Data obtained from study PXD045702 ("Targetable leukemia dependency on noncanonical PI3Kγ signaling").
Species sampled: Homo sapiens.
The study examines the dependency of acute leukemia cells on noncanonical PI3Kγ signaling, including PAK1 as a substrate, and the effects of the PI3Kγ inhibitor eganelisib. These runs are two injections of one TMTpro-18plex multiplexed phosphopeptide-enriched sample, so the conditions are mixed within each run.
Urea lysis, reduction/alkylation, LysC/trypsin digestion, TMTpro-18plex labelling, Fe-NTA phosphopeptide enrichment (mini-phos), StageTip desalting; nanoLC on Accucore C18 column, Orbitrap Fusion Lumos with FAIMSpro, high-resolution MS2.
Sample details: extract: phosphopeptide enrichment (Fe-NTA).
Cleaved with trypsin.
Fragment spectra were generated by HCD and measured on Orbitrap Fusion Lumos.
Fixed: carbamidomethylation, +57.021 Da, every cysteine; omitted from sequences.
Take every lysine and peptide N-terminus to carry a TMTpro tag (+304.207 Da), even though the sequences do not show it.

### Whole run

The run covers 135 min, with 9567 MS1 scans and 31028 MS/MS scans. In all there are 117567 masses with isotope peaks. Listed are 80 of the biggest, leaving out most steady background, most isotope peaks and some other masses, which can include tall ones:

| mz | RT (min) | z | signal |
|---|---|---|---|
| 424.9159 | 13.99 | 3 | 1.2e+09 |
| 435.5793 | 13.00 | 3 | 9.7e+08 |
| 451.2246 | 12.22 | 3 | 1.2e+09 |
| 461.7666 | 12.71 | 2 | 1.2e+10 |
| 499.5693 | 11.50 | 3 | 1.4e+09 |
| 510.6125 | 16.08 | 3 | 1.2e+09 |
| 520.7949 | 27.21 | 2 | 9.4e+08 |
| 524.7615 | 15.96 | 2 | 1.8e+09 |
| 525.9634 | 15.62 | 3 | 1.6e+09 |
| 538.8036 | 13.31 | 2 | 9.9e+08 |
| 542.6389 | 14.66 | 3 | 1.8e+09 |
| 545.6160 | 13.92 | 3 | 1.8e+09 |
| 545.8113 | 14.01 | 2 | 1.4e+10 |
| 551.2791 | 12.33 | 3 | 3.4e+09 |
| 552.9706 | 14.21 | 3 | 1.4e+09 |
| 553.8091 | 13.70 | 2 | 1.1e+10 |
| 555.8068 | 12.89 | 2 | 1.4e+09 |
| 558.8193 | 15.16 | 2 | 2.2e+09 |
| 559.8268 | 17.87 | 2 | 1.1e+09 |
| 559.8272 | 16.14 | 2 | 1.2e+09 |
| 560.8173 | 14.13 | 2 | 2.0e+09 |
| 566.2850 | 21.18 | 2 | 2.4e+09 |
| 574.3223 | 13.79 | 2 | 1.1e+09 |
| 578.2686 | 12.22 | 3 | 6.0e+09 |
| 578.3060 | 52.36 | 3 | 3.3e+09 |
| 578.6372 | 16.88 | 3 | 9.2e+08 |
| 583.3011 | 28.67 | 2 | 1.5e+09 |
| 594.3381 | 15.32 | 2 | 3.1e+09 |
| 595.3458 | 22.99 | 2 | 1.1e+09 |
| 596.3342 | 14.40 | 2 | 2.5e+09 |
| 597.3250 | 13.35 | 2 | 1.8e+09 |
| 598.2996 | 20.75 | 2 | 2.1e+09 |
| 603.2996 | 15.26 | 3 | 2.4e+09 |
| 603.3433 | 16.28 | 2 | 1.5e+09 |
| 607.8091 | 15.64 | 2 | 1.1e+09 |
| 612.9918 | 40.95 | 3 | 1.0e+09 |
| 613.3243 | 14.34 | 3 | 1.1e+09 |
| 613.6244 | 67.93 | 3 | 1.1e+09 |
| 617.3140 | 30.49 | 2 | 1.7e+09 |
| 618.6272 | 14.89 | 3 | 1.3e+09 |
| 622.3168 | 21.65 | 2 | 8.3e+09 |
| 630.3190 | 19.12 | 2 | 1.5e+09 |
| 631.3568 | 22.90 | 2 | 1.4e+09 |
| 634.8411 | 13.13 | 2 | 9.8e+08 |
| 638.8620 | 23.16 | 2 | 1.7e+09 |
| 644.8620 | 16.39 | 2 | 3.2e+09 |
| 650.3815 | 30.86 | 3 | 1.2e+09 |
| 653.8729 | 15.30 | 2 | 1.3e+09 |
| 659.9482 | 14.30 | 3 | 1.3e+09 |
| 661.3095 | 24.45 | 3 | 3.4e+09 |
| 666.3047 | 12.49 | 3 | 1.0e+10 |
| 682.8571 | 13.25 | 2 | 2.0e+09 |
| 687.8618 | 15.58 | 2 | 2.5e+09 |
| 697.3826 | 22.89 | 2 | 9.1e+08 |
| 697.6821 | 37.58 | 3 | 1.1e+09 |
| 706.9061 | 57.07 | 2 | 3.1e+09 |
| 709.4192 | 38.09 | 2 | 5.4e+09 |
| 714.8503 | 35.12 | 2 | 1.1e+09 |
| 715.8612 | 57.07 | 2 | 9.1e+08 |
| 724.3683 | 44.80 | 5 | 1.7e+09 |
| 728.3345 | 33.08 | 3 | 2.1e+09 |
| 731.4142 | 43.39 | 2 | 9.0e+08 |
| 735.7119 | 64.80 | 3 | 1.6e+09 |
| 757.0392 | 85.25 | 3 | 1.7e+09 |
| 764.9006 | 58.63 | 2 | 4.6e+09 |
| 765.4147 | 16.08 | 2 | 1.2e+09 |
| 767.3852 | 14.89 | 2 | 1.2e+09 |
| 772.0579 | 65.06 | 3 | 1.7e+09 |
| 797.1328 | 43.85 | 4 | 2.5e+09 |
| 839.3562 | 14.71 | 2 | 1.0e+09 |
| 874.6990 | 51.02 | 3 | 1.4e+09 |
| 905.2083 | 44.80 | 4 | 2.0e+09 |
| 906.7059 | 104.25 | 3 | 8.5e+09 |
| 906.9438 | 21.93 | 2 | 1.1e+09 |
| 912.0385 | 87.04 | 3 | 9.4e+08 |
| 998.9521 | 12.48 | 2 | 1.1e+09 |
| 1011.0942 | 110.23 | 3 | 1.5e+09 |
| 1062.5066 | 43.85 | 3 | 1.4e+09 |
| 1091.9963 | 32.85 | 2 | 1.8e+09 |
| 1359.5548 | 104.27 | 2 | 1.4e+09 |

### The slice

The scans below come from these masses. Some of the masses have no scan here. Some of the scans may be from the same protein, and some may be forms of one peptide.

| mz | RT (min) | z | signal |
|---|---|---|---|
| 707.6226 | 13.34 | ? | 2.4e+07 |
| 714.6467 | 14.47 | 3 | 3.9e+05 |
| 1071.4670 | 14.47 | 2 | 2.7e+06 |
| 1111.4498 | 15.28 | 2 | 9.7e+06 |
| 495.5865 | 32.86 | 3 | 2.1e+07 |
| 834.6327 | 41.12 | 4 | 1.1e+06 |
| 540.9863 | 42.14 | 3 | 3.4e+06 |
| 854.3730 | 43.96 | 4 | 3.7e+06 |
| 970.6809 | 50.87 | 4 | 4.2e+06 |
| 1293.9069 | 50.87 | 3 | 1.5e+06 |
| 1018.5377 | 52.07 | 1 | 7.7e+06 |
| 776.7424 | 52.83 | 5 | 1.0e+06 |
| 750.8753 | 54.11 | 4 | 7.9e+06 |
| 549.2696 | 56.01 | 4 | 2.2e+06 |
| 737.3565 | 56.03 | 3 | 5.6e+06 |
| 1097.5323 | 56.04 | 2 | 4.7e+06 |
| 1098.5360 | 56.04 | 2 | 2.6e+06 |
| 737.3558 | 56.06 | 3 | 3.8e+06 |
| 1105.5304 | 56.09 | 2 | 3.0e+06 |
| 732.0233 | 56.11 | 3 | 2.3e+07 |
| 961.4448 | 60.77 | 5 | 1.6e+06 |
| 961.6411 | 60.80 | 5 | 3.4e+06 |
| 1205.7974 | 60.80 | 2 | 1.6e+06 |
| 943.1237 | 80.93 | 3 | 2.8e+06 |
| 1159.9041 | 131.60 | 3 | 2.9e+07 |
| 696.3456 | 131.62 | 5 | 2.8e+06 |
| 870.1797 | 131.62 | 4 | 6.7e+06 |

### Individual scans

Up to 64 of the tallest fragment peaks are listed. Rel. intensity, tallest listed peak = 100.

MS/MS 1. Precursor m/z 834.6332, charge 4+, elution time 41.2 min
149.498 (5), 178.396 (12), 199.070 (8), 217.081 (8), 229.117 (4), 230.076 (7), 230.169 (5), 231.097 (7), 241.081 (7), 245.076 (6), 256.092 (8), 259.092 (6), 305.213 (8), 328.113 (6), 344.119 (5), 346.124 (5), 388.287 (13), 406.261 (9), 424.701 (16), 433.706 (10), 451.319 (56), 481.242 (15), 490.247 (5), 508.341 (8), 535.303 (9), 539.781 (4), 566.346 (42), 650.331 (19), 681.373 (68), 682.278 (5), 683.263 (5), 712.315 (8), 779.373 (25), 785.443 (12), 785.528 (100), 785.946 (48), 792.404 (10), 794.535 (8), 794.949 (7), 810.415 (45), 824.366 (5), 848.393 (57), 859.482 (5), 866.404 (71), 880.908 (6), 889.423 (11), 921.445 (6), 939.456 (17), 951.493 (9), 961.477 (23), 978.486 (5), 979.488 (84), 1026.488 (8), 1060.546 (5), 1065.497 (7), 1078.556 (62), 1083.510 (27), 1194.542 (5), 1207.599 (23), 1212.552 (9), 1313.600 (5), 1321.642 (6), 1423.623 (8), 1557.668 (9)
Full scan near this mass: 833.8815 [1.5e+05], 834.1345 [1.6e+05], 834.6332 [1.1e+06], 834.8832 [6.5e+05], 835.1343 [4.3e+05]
Potential peptides: {"TEDESLVENNDNIDETEGSEEDDK with an M+1 precursor": "almost certain"}
Protein: a variant or close relative of Nuclear autoantigenic sperm protein (NASP, P49321)
Fragment annotation:
149.498 5 none
178.396 12 none
199.070 8 internal ES-H2O
217.081 8 internal ES
229.117 4 internal VE
230.076 7 internal ND
230.169 5 none
231.097 7 internal ET
241.081 7 internal EE-H2O
245.076 6 internal ED
256.092 8 none
259.092 6 internal EE
305.213 8 whole tag
328.113 6 internal DET-H2O
344.119 5 internal NND
346.124 5 internal DET
388.287 13 none
406.261 9 b1
424.701 16 none
433.706 10 none
451.319 56 y1
481.242 15 none
490.247 5 none
508.341 8 none
535.303 9 b2
539.781 4 none
566.346 42 y2
650.331 19 b3
681.373 68 y3
682.278 5 none
683.263 5 none
712.315 8 none
779.373 25 b4
785.443 12 none
785.528 100 none
785.946 48 none
792.404 10 y4-H2O
794.535 8 none
794.949 7 none
810.415 45 y4
824.366 5 none
848.393 57 b5-H2O
859.482 5 none
866.404 71 b5
880.908 6 none
889.423 11 none
921.445 6 y5-H2O
939.456 17 y5
951.493 9 a6
961.477 23 b6-H2O
978.486 5 none
979.488 84 b6
1026.488 8 y6
1060.546 5 b7-H2O
1065.497 7 y7-H2O
1078.556 62 b7
1083.510 27 y7
1194.542 5 y8-H2O
1207.599 23 b8
1212.552 9 y8
1313.600 5 y9
1321.642 6 b9
1423.623 8 none
1557.668 9 y11

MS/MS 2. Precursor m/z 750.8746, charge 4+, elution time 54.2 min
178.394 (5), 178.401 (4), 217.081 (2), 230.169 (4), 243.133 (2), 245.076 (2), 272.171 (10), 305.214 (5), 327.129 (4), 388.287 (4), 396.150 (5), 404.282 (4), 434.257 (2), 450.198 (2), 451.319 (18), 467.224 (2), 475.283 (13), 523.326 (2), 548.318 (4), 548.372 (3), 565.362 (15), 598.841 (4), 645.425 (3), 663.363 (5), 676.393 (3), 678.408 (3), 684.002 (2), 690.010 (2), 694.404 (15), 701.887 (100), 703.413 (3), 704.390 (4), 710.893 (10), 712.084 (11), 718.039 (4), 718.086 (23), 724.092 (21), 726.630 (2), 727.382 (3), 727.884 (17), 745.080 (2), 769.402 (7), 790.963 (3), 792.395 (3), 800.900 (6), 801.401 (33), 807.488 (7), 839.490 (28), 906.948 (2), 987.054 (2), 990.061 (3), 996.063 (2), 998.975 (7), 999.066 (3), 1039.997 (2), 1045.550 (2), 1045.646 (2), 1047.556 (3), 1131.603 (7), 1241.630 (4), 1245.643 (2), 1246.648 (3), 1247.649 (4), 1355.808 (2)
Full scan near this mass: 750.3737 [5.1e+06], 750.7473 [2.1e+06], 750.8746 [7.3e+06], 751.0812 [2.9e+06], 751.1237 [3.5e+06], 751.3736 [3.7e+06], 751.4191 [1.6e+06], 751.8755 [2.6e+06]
Potential peptides: {"ENDKTEEM(+15.99)PNDS(+79.97)VLENK": "almost certain"}
Protein: Nuclear autoantigenic sperm protein (NASP, P49321)
Fragment annotation:
178.394 5 none
178.401 4 none
217.081 2 none
230.169 4 none
243.133 2 none
245.076 2 none
272.171 10 none
305.214 5 whole tag
327.129 4 internal PND
388.287 4 none
396.150 5 none
404.282 4 none
434.257 2 b1
450.198 2 none
451.319 18 y1
467.224 2 none
475.283 13 none
523.326 2 none
548.318 4 b4²⁺
548.372 3 none
565.362 15 y2
598.841 4 b5²⁺
645.425 3 none
663.363 5 b6²⁺
676.393 3 y3-H2O
678.408 3 none
684.002 2 none
690.010 2 none
694.404 15 y3
701.887 100 none
703.413 3 none
704.390 4 none
710.893 10 none
712.084 11 none
718.039 4 none
718.086 23 none
724.092 21 none
726.630 2 none
727.382 3 none
727.884 17 b7²⁺
745.080 2 none
769.402 7 none
790.963 3 none
792.395 3 b8-H2O²⁺
800.900 6 none
801.401 33 b8²⁺
807.488 7 y4
839.490 28 none
906.948 2 b10²⁺
987.054 2 none
990.061 3 none
996.063 2 none
998.975 7 b12-H3PO4²⁺
999.066 3 none
1039.997 2 none
1045.550 2 none
1045.646 2 none
1047.556 3 none
1131.603 7 none
1241.630 4 none
1245.643 2 none
1246.648 3 none
1247.649 4 none
1355.808 2 none

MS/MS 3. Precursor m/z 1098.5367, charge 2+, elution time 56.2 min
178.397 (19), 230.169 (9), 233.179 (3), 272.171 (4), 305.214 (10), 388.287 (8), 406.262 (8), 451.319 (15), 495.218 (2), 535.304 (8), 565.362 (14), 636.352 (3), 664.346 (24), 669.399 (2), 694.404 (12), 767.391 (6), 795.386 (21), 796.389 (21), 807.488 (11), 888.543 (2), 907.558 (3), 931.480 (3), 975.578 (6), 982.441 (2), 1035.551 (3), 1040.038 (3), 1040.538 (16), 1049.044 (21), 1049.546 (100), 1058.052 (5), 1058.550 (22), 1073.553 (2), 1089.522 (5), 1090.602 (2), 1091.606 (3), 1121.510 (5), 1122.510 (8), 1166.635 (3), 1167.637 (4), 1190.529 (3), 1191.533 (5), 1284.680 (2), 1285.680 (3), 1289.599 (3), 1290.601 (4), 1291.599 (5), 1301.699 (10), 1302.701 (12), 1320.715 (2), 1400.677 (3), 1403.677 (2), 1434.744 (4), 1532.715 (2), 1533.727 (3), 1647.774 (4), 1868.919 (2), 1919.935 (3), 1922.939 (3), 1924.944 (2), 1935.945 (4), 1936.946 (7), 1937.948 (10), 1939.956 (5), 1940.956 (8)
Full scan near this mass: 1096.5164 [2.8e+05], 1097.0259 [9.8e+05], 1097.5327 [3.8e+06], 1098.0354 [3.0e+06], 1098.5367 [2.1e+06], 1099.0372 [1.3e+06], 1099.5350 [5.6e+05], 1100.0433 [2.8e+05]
Potential peptides: {"TEEMPNDS(+79.97)VLENK with an M+2 precursor": "almost certain"}
Protein: Nuclear autoantigenic sperm protein (NASP, P49321)
Fragment annotation:
178.397 19 none
230.169 9 none
233.179 3 none
272.171 4 none
305.214 10 whole tag
388.287 8 none
406.262 8 b1
451.319 15 y1
495.218 2 none
535.304 8 b2
565.362 14 y2
636.352 3 a3
664.346 24 b3
669.399 2 none
694.404 12 y3
767.391 6 a4
795.386 21 b4
796.389 21 b4 iso1
807.488 11 y4
888.543 2 y5-H2O
907.558 3 none
931.480 3 none
975.578 6 y6-H3PO4
982.441 2 none
1035.551 3 none
1040.038 3 none
1040.538 16 none
1049.044 21 none
1049.546 100 none
1058.052 5 none
1058.550 22 none
1073.553 2 y6
1089.522 5 none
1090.602 2 y7-H3PO4
1091.606 3 y7-H3PO4 iso1
1121.510 5 b7
1122.510 8 b7 iso1
1166.635 3 none
1167.637 4 none
1190.529 3 b8-H3PO4
1191.533 5 b8-H3PO4 iso1
1284.680 2 none
1285.680 3 none
1289.599 3 b9-H3PO4
1290.601 4 b9-H3PO4 iso1
1291.599 5 b9-H3PO4 iso2
1301.699 10 y9-H3PO4
1302.701 12 y9-H3PO4 iso1
1320.715 2 none
1400.677 3 none
1403.677 2 none
1434.744 4 none
1532.715 2 none
1533.727 3 none
1647.774 4 none
1868.919 2 none
1919.935 3 none
1922.939 3 none
1924.944 2 none
1935.945 4 none
1936.946 7 none
1937.948 10 none
1939.956 5 none
1940.956 8 none

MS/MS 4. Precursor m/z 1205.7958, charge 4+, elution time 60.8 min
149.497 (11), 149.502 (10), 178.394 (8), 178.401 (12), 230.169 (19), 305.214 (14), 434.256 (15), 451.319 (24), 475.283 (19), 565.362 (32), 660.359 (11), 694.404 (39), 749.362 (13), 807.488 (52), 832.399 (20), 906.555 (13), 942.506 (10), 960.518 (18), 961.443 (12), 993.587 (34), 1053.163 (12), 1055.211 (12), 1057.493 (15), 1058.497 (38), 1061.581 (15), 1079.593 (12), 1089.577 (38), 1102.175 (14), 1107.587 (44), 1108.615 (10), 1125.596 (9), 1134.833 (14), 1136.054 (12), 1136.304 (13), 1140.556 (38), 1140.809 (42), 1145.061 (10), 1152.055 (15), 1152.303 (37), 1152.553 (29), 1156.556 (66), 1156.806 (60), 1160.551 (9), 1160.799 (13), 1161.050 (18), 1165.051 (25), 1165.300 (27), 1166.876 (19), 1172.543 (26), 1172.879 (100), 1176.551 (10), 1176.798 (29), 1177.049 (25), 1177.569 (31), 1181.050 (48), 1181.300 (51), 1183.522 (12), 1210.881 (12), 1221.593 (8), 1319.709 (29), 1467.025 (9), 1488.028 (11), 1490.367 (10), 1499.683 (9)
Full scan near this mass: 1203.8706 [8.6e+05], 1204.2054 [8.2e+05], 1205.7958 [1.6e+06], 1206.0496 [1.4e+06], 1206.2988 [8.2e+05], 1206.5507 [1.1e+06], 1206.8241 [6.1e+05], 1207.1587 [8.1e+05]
Potential peptides: {"EGEET(+79.97)EGS(+79.97)EEDDKENDKTEEM(+15.99)PNDSVLENK with an M+1 precursor": "about even", "EGEET(+79.97)EGSEEDDKENDKT(+79.97)EEM(+15.99)PNDSVLENK with an M+1 precursor": "less likely", "EGEET(+79.97)EGSEEDDKEN(+0.98)DKT(+79.97)EEM(+15.99)PNDSVLENK": "less likely", "EGEETEGS(+79.97)EEDDKENDKT(+79.97)EEM(+15.99)PNDSVLENK with an M+1 precursor": "less likely"}
Protein: Nuclear autoantigenic sperm protein (NASP, P49321)
Fragment annotation for the first candidate:
149.497 11 none
149.502 10 none
178.394 8 none
178.401 12 none
230.169 19 none
305.214 14 whole tag
434.256 15 b1
451.319 24 y1
475.283 19 none
565.362 32 y2
660.359 11 y9²⁺
694.404 39 y3
749.362 13 b4
807.488 52 y4
832.399 20 b5-H3PO4
906.555 13 y5
942.506 10 none
960.518 18 none
961.443 12 b6-H3PO4
993.587 34 y6
1053.163 12 none
1055.211 12 y19³⁺
1057.493 15 none
1058.497 38 none
1061.581 15 none
1079.593 12 none
1089.577 38 none
1102.175 14 none
1107.587 44 none
1108.615 10 y7
1125.596 9 none
1134.833 14 none
1136.054 12 none
1136.304 13 none
1140.556 38 none
1140.809 42 none
1145.061 10 none
1152.055 15 none
1152.303 37 none
1152.553 29 none
1156.556 66 none
1156.806 60 none
1160.551 9 none
1160.799 13 none
1161.050 18 none
1165.051 25 none
1165.300 27 none
1166.876 19 none
1172.543 26 none
1172.879 100 none
1176.551 10 none
1176.798 29 none
1177.049 25 none
1177.569 31 none
1181.050 48 p-H3PO4⁴⁺
1181.300 51 p-H3PO4⁴⁺ iso1
1183.522 12 none
1210.881 12 none
1221.593 8 none
1319.709 29 y9
1467.025 9 none
1488.028 11 none
1490.367 10 none
1499.683 9 none

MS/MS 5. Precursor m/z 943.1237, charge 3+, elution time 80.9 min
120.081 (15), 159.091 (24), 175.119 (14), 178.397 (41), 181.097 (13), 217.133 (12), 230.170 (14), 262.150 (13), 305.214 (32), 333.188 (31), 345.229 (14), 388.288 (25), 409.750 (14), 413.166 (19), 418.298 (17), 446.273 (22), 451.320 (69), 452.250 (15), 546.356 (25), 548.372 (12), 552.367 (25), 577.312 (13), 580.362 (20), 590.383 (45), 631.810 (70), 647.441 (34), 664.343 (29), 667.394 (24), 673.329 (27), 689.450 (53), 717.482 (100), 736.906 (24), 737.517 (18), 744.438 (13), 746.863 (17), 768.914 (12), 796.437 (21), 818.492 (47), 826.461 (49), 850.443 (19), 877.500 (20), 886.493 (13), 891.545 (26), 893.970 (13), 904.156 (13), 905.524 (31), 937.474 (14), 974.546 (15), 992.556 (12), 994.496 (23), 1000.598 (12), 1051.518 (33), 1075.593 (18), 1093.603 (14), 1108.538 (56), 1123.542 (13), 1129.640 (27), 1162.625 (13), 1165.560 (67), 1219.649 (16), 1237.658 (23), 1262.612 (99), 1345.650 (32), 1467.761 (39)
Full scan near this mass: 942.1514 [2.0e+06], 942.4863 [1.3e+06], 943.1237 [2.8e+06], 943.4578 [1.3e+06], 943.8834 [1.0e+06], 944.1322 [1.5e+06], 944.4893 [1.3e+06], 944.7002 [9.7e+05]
Potential peptides: {"ATLVESSTSGFT(+79.97)PGGGGSSVSMIASR": "almost certain"}
Protein: Nuclear autoantigenic sperm protein (NASP, P49321)
Fragment annotation:
120.081 15 immonium F
159.091 24 none
175.119 14 y1
178.397 41 none
181.097 13 none
217.133 12 none
230.170 14 none
262.150 13 y2
305.214 32 whole tag
333.188 31 y3
345.229 14 none
388.288 25 none
409.750 14 none
413.166 19 none
418.298 17 none
446.273 22 y4
451.320 69 none
452.250 15 none
546.356 25 none
548.372 12 none
552.367 25 none
577.312 13 y5
580.362 20 none
590.383 45 b3
631.810 70 y14²⁺
647.441 34 none
664.343 29 y6
667.394 24 none
673.329 27 y15-H3PO4²⁺
689.450 53 b4
717.482 100 none
736.906 24 none
737.517 18 none
744.438 13 none
746.863 17 y16-H3PO4²⁺
768.914 12 none
796.437 21 none
818.492 47 b5
826.461 49 none
850.443 19 y8
877.500 20 none
886.493 13 none
891.545 26 none
893.970 13 none
904.156 13 none
905.524 31 b6
937.474 14 y9
974.546 15 b7-H2O
992.556 12 b7
994.496 23 y10
1000.598 12 none
1051.518 33 y11
1075.593 18 b8-H2O
1093.603 14 b8
1108.538 56 y12
1123.542 13 none
1129.640 27 none
1162.625 13 b9-H2O
1165.560 67 y13
1219.649 16 b10-H2O
1237.658 23 b10
1262.612 99 y14
1345.650 32 y15-H3PO4
1467.761 39 b12-H3PO4

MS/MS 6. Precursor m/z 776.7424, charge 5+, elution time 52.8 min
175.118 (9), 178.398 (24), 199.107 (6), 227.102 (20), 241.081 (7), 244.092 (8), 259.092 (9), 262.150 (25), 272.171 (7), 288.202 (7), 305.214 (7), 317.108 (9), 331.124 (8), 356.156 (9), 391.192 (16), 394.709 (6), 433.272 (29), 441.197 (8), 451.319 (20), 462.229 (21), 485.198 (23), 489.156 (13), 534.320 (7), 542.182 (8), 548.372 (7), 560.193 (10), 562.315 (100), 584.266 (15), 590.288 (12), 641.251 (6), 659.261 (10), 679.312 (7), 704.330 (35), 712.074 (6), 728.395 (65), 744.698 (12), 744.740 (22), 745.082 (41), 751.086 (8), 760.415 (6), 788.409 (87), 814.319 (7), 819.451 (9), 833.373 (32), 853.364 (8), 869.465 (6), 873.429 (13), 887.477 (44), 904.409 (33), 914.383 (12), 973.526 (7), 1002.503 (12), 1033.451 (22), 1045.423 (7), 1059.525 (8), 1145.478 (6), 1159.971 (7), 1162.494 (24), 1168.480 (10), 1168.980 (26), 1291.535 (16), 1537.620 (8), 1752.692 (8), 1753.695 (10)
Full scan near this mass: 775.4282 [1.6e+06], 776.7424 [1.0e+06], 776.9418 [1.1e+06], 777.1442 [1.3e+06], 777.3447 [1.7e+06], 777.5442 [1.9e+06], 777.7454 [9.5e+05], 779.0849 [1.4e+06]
Potential peptides: {"QEPEVNGGSGDAVPSGNEVSENMEEEAENQAESR": "almost certain"}
Protein: Nuclear autoantigenic sperm protein (NASP, P49321)
Fragment annotation:
175.118 9 y1
178.398 24 none
199.107 6 internal EP-CO
227.102 20 internal EP
241.081 7 internal EE-H2O
244.092 8 internal NE
259.092 9 internal EE
262.150 25 y2
272.171 7 none
288.202 7 none
305.214 7 whole tag
317.108 9 internal GSGD
331.124 8 internal SEN
356.156 9 internal PSGN
391.192 16 y3
394.709 6 none
433.272 29 b1
441.197 8 none
451.319 20 none
462.229 21 y4
485.198 23 internal PSGNE
489.156 13 none
534.320 7 a2
542.182 8 none
548.372 7 none
560.193 10 none
562.315 100 b2
584.266 15 internal PSGNEV
590.288 12 y5
641.251 6 none
659.261 10 none
679.312 7 none
704.330 35 y6
712.074 6 none
728.395 65 none
744.698 12 none
744.740 22 none
745.082 41 none
751.086 8 none
760.415 6 a4
788.409 87 b4
814.319 7 none
819.451 9 none
833.373 32 y7
853.364 8 none
869.465 6 b5-H2O
873.429 13 none
887.477 44 b5
904.409 33 y8
914.383 12 none
973.526 7 none
1002.503 12 none
1033.451 22 y9
1045.423 7 none
1059.525 8 none
1145.478 6 none
1159.971 7 y21-NH3²⁺
1162.494 24 y10
1168.480 10 y21²⁺
1168.980 26 y21²⁺ iso1
1291.535 16 y11
1537.620 8 none
1752.692 8 y15
1753.695 10 y15 iso1

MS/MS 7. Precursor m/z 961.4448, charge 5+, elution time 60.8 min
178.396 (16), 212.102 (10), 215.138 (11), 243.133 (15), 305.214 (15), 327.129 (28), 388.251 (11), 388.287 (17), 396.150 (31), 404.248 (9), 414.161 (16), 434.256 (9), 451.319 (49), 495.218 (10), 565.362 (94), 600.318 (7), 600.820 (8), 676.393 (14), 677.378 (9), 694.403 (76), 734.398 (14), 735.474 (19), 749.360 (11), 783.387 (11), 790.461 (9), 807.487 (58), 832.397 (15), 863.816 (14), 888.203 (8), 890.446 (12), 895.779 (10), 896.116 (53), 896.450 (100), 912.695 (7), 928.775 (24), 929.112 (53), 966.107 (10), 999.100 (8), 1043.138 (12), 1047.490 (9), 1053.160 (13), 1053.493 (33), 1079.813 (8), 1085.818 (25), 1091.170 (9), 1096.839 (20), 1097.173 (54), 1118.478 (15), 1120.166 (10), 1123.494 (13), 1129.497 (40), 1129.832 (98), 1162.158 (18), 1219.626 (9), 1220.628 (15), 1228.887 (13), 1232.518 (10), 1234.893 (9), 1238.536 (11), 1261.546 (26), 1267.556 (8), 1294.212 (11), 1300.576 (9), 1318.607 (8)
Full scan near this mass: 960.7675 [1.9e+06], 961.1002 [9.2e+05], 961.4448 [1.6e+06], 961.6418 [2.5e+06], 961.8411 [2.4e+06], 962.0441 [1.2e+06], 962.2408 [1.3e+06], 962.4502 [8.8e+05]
Potential peptides: {"EGEET(+79.97)EGS(+79.97)EEDDKENDKTEEMPNDSVLENK": "about even", "EGEET(+79.97)EGSEEDDKENDKTEEMPNDS(+79.97)VLENK": "less likely", "EGEET(+79.97)EGSEEDDKENDKT(+79.97)EEMPNDSVLENK": "less likely", "EGEETEGS(+79.97)EEDDKENDKTEEMPNDS(+79.97)VLENK": "less likely"}
Too few site-determining ions to place the modification firmly.
Protein: Nuclear autoantigenic sperm protein (NASP, P49321), if the peptide is right
Fragment annotation for the first candidate:
178.396 16 none
212.102 10 none
215.138 11 none
243.133 15 none
305.214 15 whole tag
327.129 28 internal PND
388.251 11 none
388.287 17 none
396.150 31 none
404.248 9 y4²⁺
414.161 16 internal PNDS
434.256 9 b1
451.319 49 y1
495.218 10 none
565.362 94 y2
600.318 7 none
600.820 8 none
676.393 14 y3-H2O
677.378 9 y3-NH3
694.403 76 y3
734.398 14 none
735.474 19 none
749.360 11 b4
783.387 11 none
790.461 9 y4-NH3
807.487 58 y4
832.397 15 b5-H3PO4
863.816 14 none
888.203 8 none
890.446 12 none
895.779 10 none
896.116 53 none
896.450 100 none
912.695 7 none
928.775 24 none
929.112 53 none
966.107 10 none
999.100 8 none
1043.138 12 none
1047.490 9 none
1053.160 13 none
1053.493 33 none
1079.813 8 none
1085.818 25 none
1091.170 9 none
1096.839 20 none
1097.173 54 none
1118.478 15 b20³⁺
1120.166 10 none
1123.494 13 none
1129.497 40 none
1129.832 98 none
1162.158 18 b21³⁺
1219.626 9 none
1220.628 15 none
1228.887 13 none
1232.518 10 b23³⁺
1234.893 9 none
1238.536 11 none
1261.546 26 none
1267.556 8 none
1294.212 11 none
1300.576 9 none
1318.607 8 none

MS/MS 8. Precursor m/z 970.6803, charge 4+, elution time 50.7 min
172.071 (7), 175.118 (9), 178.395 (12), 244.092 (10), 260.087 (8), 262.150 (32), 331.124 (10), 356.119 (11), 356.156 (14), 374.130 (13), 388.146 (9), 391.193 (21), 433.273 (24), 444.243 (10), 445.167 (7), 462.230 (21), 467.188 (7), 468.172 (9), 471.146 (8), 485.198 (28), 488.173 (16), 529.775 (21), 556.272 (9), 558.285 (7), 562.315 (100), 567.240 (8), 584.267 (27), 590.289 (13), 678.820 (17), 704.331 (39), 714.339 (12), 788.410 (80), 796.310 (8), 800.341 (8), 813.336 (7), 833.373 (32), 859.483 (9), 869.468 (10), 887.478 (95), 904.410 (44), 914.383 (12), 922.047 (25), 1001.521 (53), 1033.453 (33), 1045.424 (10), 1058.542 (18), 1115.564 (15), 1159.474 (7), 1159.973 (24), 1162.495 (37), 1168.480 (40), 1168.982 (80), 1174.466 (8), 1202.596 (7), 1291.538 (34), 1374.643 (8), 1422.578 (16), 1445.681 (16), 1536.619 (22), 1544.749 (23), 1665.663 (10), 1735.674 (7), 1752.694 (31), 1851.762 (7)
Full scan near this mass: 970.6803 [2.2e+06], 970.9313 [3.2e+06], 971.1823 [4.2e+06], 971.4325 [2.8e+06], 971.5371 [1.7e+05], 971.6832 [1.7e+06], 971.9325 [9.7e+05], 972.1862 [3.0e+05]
Same neutral mass as scan 6, at another charge, but 2 min earlier. The peaks in common include scan 6's y6, y7, y8, y9, y10, y11, y15 and y21²⁺.
Potential peptides: {"QEPEVNGGSGDAVPSGNEVSENMEEEAENQAESR": "almost certain"}
Protein: Nuclear autoantigenic sperm protein (NASP, P49321)
Fragment annotation:
172.071 7 internal NG
175.118 9 y1
178.395 12 none
244.092 10 internal NE
260.087 8 internal SGD
262.150 32 y2
331.124 10 internal SEN
356.119 11 none
356.156 14 internal PSGN
374.130 13 none
388.146 9 internal SGNE
391.193 21 y3
433.273 24 b1
444.243 10 none
445.167 7 none
462.230 21 y4
467.188 7 none
468.172 9 none
471.146 8 none
485.198 28 internal PSGNE
488.173 16 none
529.775 21 none
556.272 9 none
558.285 7 none
562.315 100 b2
567.240 8 none
584.267 27 internal PSGNEV
590.289 13 y5
678.820 17 none
704.331 39 y6
714.339 12 none
788.410 80 b4
796.310 8 none
800.341 8 none
813.336 7 none
833.373 32 y7
859.483 9 a5
869.468 10 b5-H2O
887.478 95 b5
904.410 44 y8
914.383 12 none
922.047 25 none
1001.521 53 b6
1033.453 33 y9
1045.424 10 none
1058.542 18 b7
1115.564 15 b8
1159.474 7 y21-H2O²⁺
1159.973 24 y21-NH3²⁺
1162.495 37 y10
1168.480 40 y21²⁺
1168.982 80 y21²⁺ iso1
1174.466 8 none
1202.596 7 b9
1291.538 34 y11
1374.643 8 b11
1422.578 16 y12
1445.681 16 b12
1536.619 22 y13
1544.749 23 b13
1665.663 10 y14
1735.674 7 y15-NH3
1752.694 31 y15
1851.762 7 y16

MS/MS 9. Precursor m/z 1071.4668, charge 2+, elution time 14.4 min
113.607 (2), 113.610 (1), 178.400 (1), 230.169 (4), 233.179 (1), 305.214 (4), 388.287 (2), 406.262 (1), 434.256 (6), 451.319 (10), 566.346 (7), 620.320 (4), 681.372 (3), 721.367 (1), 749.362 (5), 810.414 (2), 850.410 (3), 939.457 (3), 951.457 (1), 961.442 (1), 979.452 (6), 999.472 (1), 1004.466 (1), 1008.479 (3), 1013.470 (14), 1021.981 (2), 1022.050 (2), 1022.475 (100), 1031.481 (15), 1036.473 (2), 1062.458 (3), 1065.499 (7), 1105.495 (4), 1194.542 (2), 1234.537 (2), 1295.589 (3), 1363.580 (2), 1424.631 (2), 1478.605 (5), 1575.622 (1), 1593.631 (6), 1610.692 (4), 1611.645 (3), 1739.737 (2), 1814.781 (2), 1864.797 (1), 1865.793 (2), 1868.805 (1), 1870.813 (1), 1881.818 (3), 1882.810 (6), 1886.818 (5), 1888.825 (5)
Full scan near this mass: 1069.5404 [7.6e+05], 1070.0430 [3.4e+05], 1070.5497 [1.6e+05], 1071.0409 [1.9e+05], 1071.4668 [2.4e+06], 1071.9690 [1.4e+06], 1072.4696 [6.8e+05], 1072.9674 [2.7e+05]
Potential peptides: {"EGEETEGS(+79.97)EEDDK": "almost certain"}
Protein: Nuclear autoantigenic sperm protein (NASP, P49321)
Fragment annotation:
113.607 2 none
113.610 1 none
178.400 1 none
230.169 4 none
233.179 1 none
305.214 4 whole tag
388.287 2 none
406.262 1 a1
434.256 6 b1
451.319 10 y1
566.346 7 y2
620.320 4 b3
681.372 3 y3
721.367 1 a4
749.362 5 b4
810.414 2 y4
850.410 3 b5
939.457 3 y5
951.457 1 a6
961.442 1 b6-H2O
979.452 6 b6
999.472 1 none
1004.466 1 none
1008.479 3 y6-H3PO4
1013.470 14 none
1021.981 2 none
1022.050 2 none
1022.475 100 p-H3PO4²⁺
1031.481 15 none
1036.473 2 b7
1062.458 3 p-H2O²⁺
1065.499 7 y7-H3PO4
1105.495 4 b8-H3PO4
1194.542 2 y8-H3PO4
1234.537 2 b9-H3PO4
1295.589 3 y9-H3PO4
1363.580 2 b10-H3PO4
1424.631 2 y10-H3PO4
1478.605 5 b11-H3PO4
1575.622 1 none
1593.631 6 b12-H3PO4
1610.692 4 y12-H3PO4
1611.645 3 none
1739.737 2 none
1814.781 2 none
1864.797 1 none
1865.793 2 none
1868.805 1 none
1870.813 1 none
1881.818 3 none
1882.810 6 none
1886.818 5 none
1888.825 5 none

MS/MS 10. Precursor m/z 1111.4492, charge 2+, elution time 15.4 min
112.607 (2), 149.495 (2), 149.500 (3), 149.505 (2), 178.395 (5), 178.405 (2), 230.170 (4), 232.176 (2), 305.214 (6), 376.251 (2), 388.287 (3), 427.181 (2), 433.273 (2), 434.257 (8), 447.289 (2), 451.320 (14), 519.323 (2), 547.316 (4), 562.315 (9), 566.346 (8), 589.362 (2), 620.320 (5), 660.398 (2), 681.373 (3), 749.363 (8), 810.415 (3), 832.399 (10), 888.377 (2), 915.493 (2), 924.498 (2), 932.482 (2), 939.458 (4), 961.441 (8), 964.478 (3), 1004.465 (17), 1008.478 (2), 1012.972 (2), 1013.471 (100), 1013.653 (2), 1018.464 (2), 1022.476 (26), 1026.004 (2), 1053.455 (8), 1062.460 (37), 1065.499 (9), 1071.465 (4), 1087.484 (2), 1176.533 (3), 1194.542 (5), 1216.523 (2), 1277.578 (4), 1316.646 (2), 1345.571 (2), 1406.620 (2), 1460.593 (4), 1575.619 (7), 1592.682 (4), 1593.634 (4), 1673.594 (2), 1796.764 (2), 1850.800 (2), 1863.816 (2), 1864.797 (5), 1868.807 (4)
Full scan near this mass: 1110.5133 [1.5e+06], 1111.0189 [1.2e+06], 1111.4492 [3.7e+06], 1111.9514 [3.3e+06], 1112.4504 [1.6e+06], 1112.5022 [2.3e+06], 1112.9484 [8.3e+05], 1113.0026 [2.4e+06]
Against scan 9, this peptide measures about 79.96 Da heavier. Shared peaks include scan 9's b1, b3, b4, y1, y2, y3, y4 and y5.
Potential peptides: {"EGEET(+79.97)EGS(+79.97)EEDDK": "almost certain"}
Protein: Nuclear autoantigenic sperm protein (NASP, P49321)
Fragment annotation:
112.607 2 none
149.495 2 none
149.500 3 none
149.505 2 none
178.395 5 none
178.405 2 none
230.170 4 none
232.176 2 none
305.214 6 whole tag
376.251 2 none
388.287 3 none
427.181 2 none
433.273 2 none
434.257 8 b1
447.289 2 none
451.320 14 y1
519.323 2 none
547.316 4 none
562.315 9 none
566.346 8 y2
589.362 2 none
620.320 5 b3
660.398 2 none
681.373 3 y3
749.363 8 b4
810.415 3 y4
832.399 10 b5-H3PO4
888.377 2 none
915.493 2 none
924.498 2 none
932.482 2 none
939.458 4 y5
961.441 8 b6-H3PO4
964.478 3 none
1004.465 17 none
1008.478 2 y6-H3PO4
1012.972 2 none
1013.471 100 none
1013.653 2 none
1018.464 2 b7-H3PO4
1022.476 26 none
1026.004 2 none
1053.455 8 none
1062.460 37 p-H3PO4²⁺
1065.499 9 y7-H3PO4
1071.465 4 none
1087.484 2 none
1176.533 3 none
1194.542 5 y8-H3PO4
1216.523 2 none
1277.578 4 none
1316.646 2 none
1345.571 2 none
1406.620 2 none
1460.593 4 none
1575.619 7 none
1592.682 4 none
1593.634 4 none
1673.594 2 b12-H3PO4
1796.764 2 none
1850.800 2 none
1863.816 2 none
1864.797 5 none
1868.807 4 none

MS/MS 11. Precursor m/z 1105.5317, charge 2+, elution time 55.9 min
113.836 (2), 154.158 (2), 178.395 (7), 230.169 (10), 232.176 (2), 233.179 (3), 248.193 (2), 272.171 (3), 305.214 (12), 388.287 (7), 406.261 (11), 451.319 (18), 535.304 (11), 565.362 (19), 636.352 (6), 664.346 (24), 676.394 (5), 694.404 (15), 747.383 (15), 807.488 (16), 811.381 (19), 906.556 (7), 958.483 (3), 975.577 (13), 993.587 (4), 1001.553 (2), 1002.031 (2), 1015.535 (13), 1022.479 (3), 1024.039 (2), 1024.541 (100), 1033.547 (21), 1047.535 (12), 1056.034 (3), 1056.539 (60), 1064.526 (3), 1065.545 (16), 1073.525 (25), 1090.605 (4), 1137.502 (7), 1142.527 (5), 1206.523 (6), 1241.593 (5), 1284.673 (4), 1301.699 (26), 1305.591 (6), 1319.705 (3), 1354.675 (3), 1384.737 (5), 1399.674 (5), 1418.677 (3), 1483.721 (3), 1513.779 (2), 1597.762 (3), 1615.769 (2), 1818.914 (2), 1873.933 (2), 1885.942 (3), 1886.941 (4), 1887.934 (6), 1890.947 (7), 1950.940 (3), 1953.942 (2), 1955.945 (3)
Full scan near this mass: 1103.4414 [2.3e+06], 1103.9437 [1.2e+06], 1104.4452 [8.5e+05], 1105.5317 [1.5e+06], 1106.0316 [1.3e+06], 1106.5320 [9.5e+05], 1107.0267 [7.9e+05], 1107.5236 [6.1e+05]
Against scan 2, this peptide measures about 790.42 Da lighter. Recurring here: scan 2's y1, y2, y3 and y4.
Potential peptides: {"TEEM(+15.99)PNDS(+79.97)VLENK": "almost certain"}
Protein: Nuclear autoantigenic sperm protein (NASP, P49321)
Fragment annotation:
113.836 2 none
154.158 2 none
178.395 7 none
230.169 10 none
232.176 2 none
233.179 3 none
248.193 2 none
272.171 3 none
305.214 12 whole tag
388.287 7 none
406.261 11 b1
451.319 18 y1
535.304 11 b2
565.362 19 y2
636.352 6 a3
664.346 24 b3
676.394 5 y3-H2O
694.404 15 y3
747.383 15 b4-CH4SO
807.488 16 y4
811.381 19 b4
906.556 7 y5
958.483 3 b6-CH4SO
975.577 13 y6-H3PO4
993.587 4 none
1001.553 2 none
1002.031 2 none
1015.535 13 none
1022.479 3 b6
1024.039 2 none
1024.541 100 none
1033.547 21 none
1047.535 12 none
1056.034 3 none
1056.539 60 p-H3PO4²⁺
1064.526 3 none
1065.545 16 none
1073.525 25 p-CH4SO²⁺
1090.605 4 y7-H3PO4
1137.502 7 b7
1142.527 5 none
1206.523 6 b8-H3PO4
1241.593 5 none
1284.673 4 none
1301.699 26 y9-H3PO4
1305.591 6 b9-H3PO4
1319.705 3 none
1354.675 3 none
1384.737 5 none
1399.674 5 y9
1418.677 3 b10-H3PO4
1483.721 3 none
1513.779 2 none
1597.762 3 none
1615.769 2 none
1818.914 2 none
1873.933 2 none
1885.942 3 none
1886.941 4 none
1887.934 6 none
1890.947 7 none
1950.940 3 none
1953.942 2 none
1955.945 3 none

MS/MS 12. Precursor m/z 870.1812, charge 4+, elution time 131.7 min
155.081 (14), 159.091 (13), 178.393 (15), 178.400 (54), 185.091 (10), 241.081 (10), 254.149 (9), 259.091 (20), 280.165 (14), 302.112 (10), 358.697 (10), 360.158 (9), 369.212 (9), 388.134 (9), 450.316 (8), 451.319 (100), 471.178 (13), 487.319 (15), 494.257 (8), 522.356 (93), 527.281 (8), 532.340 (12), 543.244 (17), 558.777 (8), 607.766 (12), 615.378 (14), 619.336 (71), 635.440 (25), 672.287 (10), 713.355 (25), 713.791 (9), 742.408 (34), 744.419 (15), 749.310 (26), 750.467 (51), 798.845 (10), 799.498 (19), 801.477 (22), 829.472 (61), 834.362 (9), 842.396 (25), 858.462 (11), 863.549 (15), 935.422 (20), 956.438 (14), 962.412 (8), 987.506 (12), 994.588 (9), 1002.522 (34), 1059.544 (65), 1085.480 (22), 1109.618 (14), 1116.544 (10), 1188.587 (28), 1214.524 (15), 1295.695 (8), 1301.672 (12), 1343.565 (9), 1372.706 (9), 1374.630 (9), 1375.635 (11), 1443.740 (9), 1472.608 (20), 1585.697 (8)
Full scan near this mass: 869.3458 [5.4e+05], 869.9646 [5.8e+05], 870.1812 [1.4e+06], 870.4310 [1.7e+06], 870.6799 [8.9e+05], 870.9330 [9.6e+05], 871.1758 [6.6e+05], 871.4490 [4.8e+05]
Potential peptides: {"S(+79.97)LQENEEEEIGNLELAWDMLDLAK": "almost certain"}
Protein: Nuclear autoantigenic sperm protein (NASP, P49321)
Fragment annotation:
155.081 14 none
159.091 13 immonium W
178.393 15 none
178.400 54 none
185.091 10 none
241.081 10 internal EE-H2O
254.149 9 none
259.091 20 internal EE
280.165 14 none
302.112 10 internal WD
358.697 10 none
360.158 9 internal DML
369.212 9 none
388.134 9 internal EEE
450.316 8 none
451.319 100 y1
471.178 13 none
487.319 15 b2-H3PO4
494.257 8 none
522.356 93 y2
527.281 8 none
532.340 12 none
543.244 17 none
558.777 8 none
607.766 12 none
615.378 14 b3-H3PO4
619.336 71 none
635.440 25 y3
672.287 10 none
713.355 25 b3
713.791 9 none
742.408 34 none
744.419 15 b4-H3PO4
749.310 26 none
750.467 51 y4
798.845 10 none
799.498 19 none
801.477 22 none
829.472 61 none
834.362 9 none
842.396 25 b4
858.462 11 b5-H3PO4
863.549 15 y5
935.422 20 none
956.438 14 b5
962.412 8 none
987.506 12 b6-H3PO4
994.588 9 y6
1002.522 34 none
1059.544 65 none
1085.480 22 b6
1109.618 14 y7
1116.544 10 b7-H3PO4
1188.587 28 none
1214.524 15 b7
1295.695 8 y8
1301.672 12 none
1343.565 9 b8
1372.706 9 none
1374.630 9 b9-H3PO4
1375.635 11 b9-H3PO4 iso1
1443.740 9 none
1472.608 20 b9
1585.697 8 b10

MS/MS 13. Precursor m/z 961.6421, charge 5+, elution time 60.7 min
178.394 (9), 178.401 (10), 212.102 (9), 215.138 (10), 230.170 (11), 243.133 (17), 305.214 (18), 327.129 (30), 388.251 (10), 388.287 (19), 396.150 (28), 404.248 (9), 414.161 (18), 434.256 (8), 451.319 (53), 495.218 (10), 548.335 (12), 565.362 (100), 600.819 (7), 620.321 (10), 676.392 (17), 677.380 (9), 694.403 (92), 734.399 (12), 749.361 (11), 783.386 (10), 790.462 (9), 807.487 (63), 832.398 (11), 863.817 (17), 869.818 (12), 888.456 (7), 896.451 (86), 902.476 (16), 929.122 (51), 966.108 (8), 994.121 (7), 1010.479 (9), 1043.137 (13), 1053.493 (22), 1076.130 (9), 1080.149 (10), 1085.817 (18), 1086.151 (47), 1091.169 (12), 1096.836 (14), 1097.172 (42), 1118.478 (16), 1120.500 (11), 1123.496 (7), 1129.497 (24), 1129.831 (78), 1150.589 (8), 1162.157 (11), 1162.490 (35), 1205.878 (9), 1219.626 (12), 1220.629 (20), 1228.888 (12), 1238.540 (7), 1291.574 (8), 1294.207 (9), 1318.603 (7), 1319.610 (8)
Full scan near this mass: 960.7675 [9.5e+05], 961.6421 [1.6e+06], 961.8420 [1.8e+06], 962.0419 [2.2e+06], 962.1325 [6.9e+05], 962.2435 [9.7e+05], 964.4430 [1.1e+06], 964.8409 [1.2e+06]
Potential peptides: {"EGEET(+79.97)EGS(+79.97)EEDDKENDKTEEMPNDSVLENK with an M+1 precursor": "less likely", "EGEET(+79.97)EGSEEDDKENDKTEEMPNDS(+79.97)VLENK with an M+1 precursor": "less likely", "EGEET(+79.97)EGSEEDDKENDKT(+79.97)EEMPNDSVLENK with an M+1 precursor": "less likely", "EGEETEGS(+79.97)EEDDKENDKTEEMPNDS(+79.97)VLENK with an M+1 precursor": "less likely"}
Too few site-determining ions to place the modification firmly.
Protein: Nuclear autoantigenic sperm protein (NASP, P49321), if the peptide is right
Fragment annotation for the first candidate:
178.394 9 none
178.401 10 none
212.102 9 none
215.138 10 none
230.170 11 none
243.133 17 none
305.214 18 whole tag
327.129 30 internal PND
388.251 10 none
388.287 19 none
396.150 28 none
404.248 9 y4²⁺
414.161 18 internal PNDS
434.256 8 b1
451.319 53 y1
495.218 10 none
548.335 12 y2-NH3
565.362 100 y2
600.819 7 none
620.321 10 b3
676.392 17 y3-H2O
677.380 9 y3-NH3
694.403 92 y3
734.399 12 none
749.361 11 b4
783.386 10 none
790.462 9 y4-NH3
807.487 63 y4
832.398 11 b5-H3PO4
863.817 17 none
869.818 12 none
888.456 7 none
896.451 86 none
902.476 16 none
929.122 51 none
966.108 8 none
994.121 7 none
1010.479 9 none
1043.137 13 none
1053.493 22 none
1076.130 9 none
1080.149 10 none
1085.817 18 none
1086.151 47 none
1091.169 12 none
1096.836 14 none
1097.172 42 none
1118.478 16 b20³⁺
1120.500 11 none
1123.496 7 none
1129.497 24 none
1129.831 78 none
1150.589 8 none
1162.157 11 b21³⁺
1162.490 35 b21³⁺ iso1
1205.878 9 none
1219.626 12 none
1220.629 20 none
1228.888 12 none
1238.540 7 none
1291.574 8 none
1294.207 9 none
1318.603 7 none
1319.610 8 none

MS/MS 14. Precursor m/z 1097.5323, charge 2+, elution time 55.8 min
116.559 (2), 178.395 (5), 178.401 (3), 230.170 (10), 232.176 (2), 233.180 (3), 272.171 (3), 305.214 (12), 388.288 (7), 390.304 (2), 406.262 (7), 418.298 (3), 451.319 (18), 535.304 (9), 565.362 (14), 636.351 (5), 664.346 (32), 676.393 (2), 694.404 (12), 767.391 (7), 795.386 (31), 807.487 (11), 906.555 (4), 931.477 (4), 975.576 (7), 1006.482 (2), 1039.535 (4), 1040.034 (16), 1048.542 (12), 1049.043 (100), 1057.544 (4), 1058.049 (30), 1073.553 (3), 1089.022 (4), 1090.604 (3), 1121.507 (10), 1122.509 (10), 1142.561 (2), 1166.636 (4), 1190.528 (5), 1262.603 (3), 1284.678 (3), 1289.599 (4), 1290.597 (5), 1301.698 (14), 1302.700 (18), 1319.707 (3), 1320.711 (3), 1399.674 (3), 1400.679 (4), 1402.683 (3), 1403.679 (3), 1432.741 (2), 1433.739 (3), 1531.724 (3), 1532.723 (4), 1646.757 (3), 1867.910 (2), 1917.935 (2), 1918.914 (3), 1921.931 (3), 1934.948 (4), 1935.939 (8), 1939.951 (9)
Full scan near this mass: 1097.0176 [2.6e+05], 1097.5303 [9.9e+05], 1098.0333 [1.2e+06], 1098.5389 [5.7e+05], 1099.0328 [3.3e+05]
Against scan 11, this peptide measures about 16.00 Da lighter. Shared peaks include scan 11's b2, b3, y1, y2, y3, y4, y5 and y9. Shifted by that mass: that scan's b4 to 795.39, b6 to 1006.48, b7 to 1121.51.
Potential peptides: {"TEEMPNDS(+79.97)VLENK": "almost certain"}
Protein: Nuclear autoantigenic sperm protein (NASP, P49321)
Fragment annotation:
116.559 2 none
178.395 5 none
178.401 3 none
230.170 10 none
232.176 2 none
233.180 3 none
272.171 3 none
305.214 12 whole tag
388.288 7 none
390.304 2 none
406.262 7 b1
418.298 3 none
451.319 18 y1
535.304 9 b2
565.362 14 y2
636.351 5 a3
664.346 32 b3
676.393 2 y3-H2O
694.404 12 y3
767.391 7 a4
795.386 31 b4
807.487 11 y4
906.555 4 y5
931.477 4 none
975.576 7 y6-H3PO4
1006.482 2 b6
1039.535 4 none
1040.034 16 none
1048.542 12 p-H3PO4²⁺
1049.043 100 none
1057.544 4 none
1058.049 30 none
1073.553 3 y6
1089.022 4 p-NH3²⁺
1090.604 3 y7-H3PO4
1121.507 10 b7
1122.509 10 b7 iso1
1142.561 2 none
1166.636 4 none
1190.528 5 b8-H3PO4
1262.603 3 none
1284.678 3 none
1289.599 4 b9-H3PO4
1290.597 5 b9-H3PO4 iso1
1301.698 14 y9-H3PO4
1302.700 18 y9-H3PO4 iso1
1319.707 3 none
1320.711 3 none
1399.674 3 y9
1400.679 4 y9 iso1
1402.683 3 b10-H3PO4
1403.679 3 b10-H3PO4 iso1
1432.741 2 y10-H3PO4
1433.739 3 y10-H3PO4 iso1
1531.724 3 b11-H3PO4
1532.723 4 b11-H3PO4 iso1
1646.757 3 none
1867.910 2 none
1917.935 2 none
1918.914 3 none
1921.931 3 none
1934.948 4 none
1935.939 8 none
1939.951 9 none

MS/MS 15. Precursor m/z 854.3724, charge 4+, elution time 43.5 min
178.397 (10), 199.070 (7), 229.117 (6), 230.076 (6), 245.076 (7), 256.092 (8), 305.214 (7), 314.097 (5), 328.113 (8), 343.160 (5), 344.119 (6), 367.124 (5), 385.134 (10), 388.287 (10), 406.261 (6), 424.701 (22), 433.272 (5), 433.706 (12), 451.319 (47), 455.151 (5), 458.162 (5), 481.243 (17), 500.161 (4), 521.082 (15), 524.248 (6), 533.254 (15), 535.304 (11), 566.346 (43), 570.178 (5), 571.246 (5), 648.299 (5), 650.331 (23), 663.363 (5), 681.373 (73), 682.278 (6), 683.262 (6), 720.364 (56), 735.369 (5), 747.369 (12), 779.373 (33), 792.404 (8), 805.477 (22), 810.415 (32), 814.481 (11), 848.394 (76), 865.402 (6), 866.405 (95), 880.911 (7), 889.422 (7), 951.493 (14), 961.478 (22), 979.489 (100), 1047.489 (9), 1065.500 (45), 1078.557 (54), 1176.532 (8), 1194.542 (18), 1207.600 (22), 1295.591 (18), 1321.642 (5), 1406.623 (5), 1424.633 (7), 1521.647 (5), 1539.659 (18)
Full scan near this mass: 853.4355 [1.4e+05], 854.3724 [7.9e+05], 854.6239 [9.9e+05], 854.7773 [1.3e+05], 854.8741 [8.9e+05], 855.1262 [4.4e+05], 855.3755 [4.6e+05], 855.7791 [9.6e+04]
Potential peptides: {"TEDESLVENNDNIDETEGS(+79.97)EEDDK": "almost certain"}
Protein: a variant or close relative of Nuclear autoantigenic sperm protein (NASP, P49321)
Fragment annotation:
178.397 10 none
199.070 7 none
229.117 6 internal VE
230.076 6 internal ND
245.076 7 internal ED
256.092 8 none
305.214 7 whole tag
314.097 5 none
328.113 8 none
343.160 5 internal VEN
344.119 6 internal NND
367.124 5 none
385.134 10 none
388.287 10 none
406.261 6 b1
424.701 22 none
433.272 5 none
433.706 12 none
451.319 47 y1
455.151 5 none
458.162 5 internal NNDN
481.243 17 none
500.161 4 none
521.082 15 none
524.248 6 none
533.254 15 y7-H3PO4²⁺
535.304 11 b2
566.346 43 y2
570.178 5 none
571.246 5 none
648.299 5 y9-H3PO4²⁺
650.331 23 b3
663.363 5 y3-H2O
681.373 73 y3
682.278 6 none
683.262 6 none
720.364 56 none
735.369 5 none
747.369 12 none
779.373 33 b4
792.404 8 y4-H2O
805.477 22 none
810.415 32 y4
814.481 11 none
848.394 76 b5-H2O
865.402 6 none
866.405 95 b5
880.911 7 none
889.422 7 none
951.493 14 a6
961.478 22 b6-H2O
979.489 100 b6
1047.489 9 none
1065.500 45 y7-H3PO4
1078.557 54 b7
1176.532 8 none
1194.542 18 y8-H3PO4
1207.600 22 b8
1295.591 18 y9-H3PO4
1321.642 5 b9
1406.623 5 none
1424.633 7 y10-H3PO4
1521.647 5 none
1539.659 18 y11-H3PO4

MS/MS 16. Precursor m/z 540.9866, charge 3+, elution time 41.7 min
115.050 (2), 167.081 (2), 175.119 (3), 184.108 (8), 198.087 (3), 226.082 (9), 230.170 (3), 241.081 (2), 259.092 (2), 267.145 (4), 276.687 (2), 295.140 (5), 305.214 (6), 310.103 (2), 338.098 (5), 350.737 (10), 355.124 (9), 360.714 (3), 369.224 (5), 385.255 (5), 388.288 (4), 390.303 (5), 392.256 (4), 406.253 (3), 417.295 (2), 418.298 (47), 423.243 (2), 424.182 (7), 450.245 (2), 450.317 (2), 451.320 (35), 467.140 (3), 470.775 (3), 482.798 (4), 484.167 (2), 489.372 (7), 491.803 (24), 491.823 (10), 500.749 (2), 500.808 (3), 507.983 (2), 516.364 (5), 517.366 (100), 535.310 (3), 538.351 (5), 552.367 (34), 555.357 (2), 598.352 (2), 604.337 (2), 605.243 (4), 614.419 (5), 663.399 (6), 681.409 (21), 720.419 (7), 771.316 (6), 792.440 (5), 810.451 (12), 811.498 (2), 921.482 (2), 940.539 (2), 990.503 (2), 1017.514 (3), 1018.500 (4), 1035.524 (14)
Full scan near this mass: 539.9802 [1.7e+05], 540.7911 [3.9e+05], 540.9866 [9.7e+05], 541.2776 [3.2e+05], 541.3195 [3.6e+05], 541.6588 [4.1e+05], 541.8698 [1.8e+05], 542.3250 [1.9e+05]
Potential peptides: {"LVPS(-18.01)QEETK": "highly likely"}
Protein: Nuclear autoantigenic sperm protein (NASP, P49321)
Fragment annotation:
115.050 2 none
167.081 2 internal PS(-18.01)
175.119 3 none
184.108 8 none
198.087 3 internal S(-18.01)Q
226.082 9 none
230.170 3 none
241.081 2 internal EE-H2O
259.092 2 internal EE
267.145 4 none
276.687 2 y2²⁺
295.140 5 internal PS(-18.01)Q
305.214 6 whole tag
310.103 2 none
338.098 5 none
350.737 10 none
355.124 9 none
360.714 3 none
369.224 5 none
385.255 5 none
388.288 4 none
390.303 5 a1
392.256 4 none
406.253 3 none
417.295 2 none
418.298 47 b1
423.243 2 none
424.182 7 internal PS(-18.01)QE
450.245 2 none
450.317 2 none
451.320 35 y1
467.140 3 none
470.775 3 none
482.798 4 none
484.167 2 none
489.372 7 a2
491.803 24 none
491.823 10 none
500.749 2 none
500.808 3 none
507.983 2 none
516.364 5 none
517.366 100 b2
535.310 3 p-NH3³⁺
538.351 5 none
552.367 34 y2
555.357 2 none
598.352 2 none
604.337 2 none
605.243 4 none
614.419 5 b3
663.399 6 y3-H2O
681.409 21 y3
720.419 7 none
771.316 6 none
792.440 5 y4-H2O
810.451 12 y4
811.498 2 b5
921.482 2 y5-NH3
940.539 2 b6
990.503 2 y6-NH3
1017.514 3 none
1018.500 4 none
1035.524 14 none

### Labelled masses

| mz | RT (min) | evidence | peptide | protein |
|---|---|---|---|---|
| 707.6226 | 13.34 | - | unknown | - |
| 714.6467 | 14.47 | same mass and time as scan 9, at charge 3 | EGEETEGS(+79.97)EEDDK | NASP |
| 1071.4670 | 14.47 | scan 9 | EGEETEGS(+79.97)EEDDK | NASP |
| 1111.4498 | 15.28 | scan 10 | EGEET(+79.97)EGS(+79.97)EEDDK | NASP |
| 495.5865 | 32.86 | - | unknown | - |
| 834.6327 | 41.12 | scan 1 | TEDESLVENNDNIDETEGSEEDDK with an M+1 precursor | a variant or close relative of NASP |
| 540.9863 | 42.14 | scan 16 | LVPS(-18.01)QEETK | NASP |
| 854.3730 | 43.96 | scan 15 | TEDESLVENNDNIDETEGS(+79.97)EEDDK | a variant or close relative of NASP |
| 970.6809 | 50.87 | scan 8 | QEPEVNGGSGDAVPSGNEVSENMEEEAENQAESR | NASP |
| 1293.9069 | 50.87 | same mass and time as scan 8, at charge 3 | QEPEVNGGSGDAVPSGNEVSENMEEEAENQAESR | NASP |
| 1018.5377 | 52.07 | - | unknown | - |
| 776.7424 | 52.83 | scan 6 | QEPEVNGGSGDAVPSGNEVSENMEEEAENQAESR | NASP |
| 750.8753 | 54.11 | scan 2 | ENDKTEEM(+15.99)PNDS(+79.97)VLENK | NASP |
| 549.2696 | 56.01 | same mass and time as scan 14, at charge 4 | TEEMPNDS(+79.97)VLENK | NASP |
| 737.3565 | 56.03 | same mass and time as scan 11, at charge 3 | TEEM(+15.99)PNDS(+79.97)VLENK | NASP |
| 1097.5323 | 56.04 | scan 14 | TEEMPNDS(+79.97)VLENK | NASP |
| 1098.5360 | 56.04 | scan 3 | TEEMPNDS(+79.97)VLENK with an M+2 precursor | NASP |
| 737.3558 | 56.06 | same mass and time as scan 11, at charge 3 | TEEM(+15.99)PNDS(+79.97)VLENK | NASP |
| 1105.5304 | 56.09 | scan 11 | TEEM(+15.99)PNDS(+79.97)VLENK | NASP |
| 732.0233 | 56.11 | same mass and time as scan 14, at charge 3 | TEEMPNDS(+79.97)VLENK | NASP |
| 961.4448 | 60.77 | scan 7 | EGEET(+79.97)EGS(+79.97)EEDDKENDKTEEMPNDSVLENK (only a guess) | NASP, if the peptide is right |
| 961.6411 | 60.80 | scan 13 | EGEET(+79.97)EGS(+79.97)EEDDKENDKTEEMPNDSVLENK with an M+1 precursor (only a guess) | NASP, if the peptide is right |
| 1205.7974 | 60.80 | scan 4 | EGEET(+79.97)EGS(+79.97)EEDDKENDKTEEM(+15.99)PNDSVLENK with an M+1 precursor (modification uncertain) | NASP |
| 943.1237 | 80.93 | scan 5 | ATLVESSTSGFT(+79.97)PGGGGSSVSMIASR | NASP |
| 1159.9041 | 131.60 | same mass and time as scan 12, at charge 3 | S(+79.97)LQENEEEEIGNLELAWDMLDLAK | NASP |
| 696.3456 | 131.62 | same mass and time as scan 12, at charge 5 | S(+79.97)LQENEEEEIGNLELAWDMLDLAK | NASP |
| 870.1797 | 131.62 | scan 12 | S(+79.97)LQENEEEEIGNLELAWDMLDLAK | NASP |

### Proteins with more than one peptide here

- Scans 1, 2, 3, 4, 5, 6, 8, 9, 10, 11, 12, 14, 15 and 16: 9 peptides of Nuclear autoantigenic sperm protein (NASP, P49321) or of its close relatives. Scans 7 and 13 may belong here too.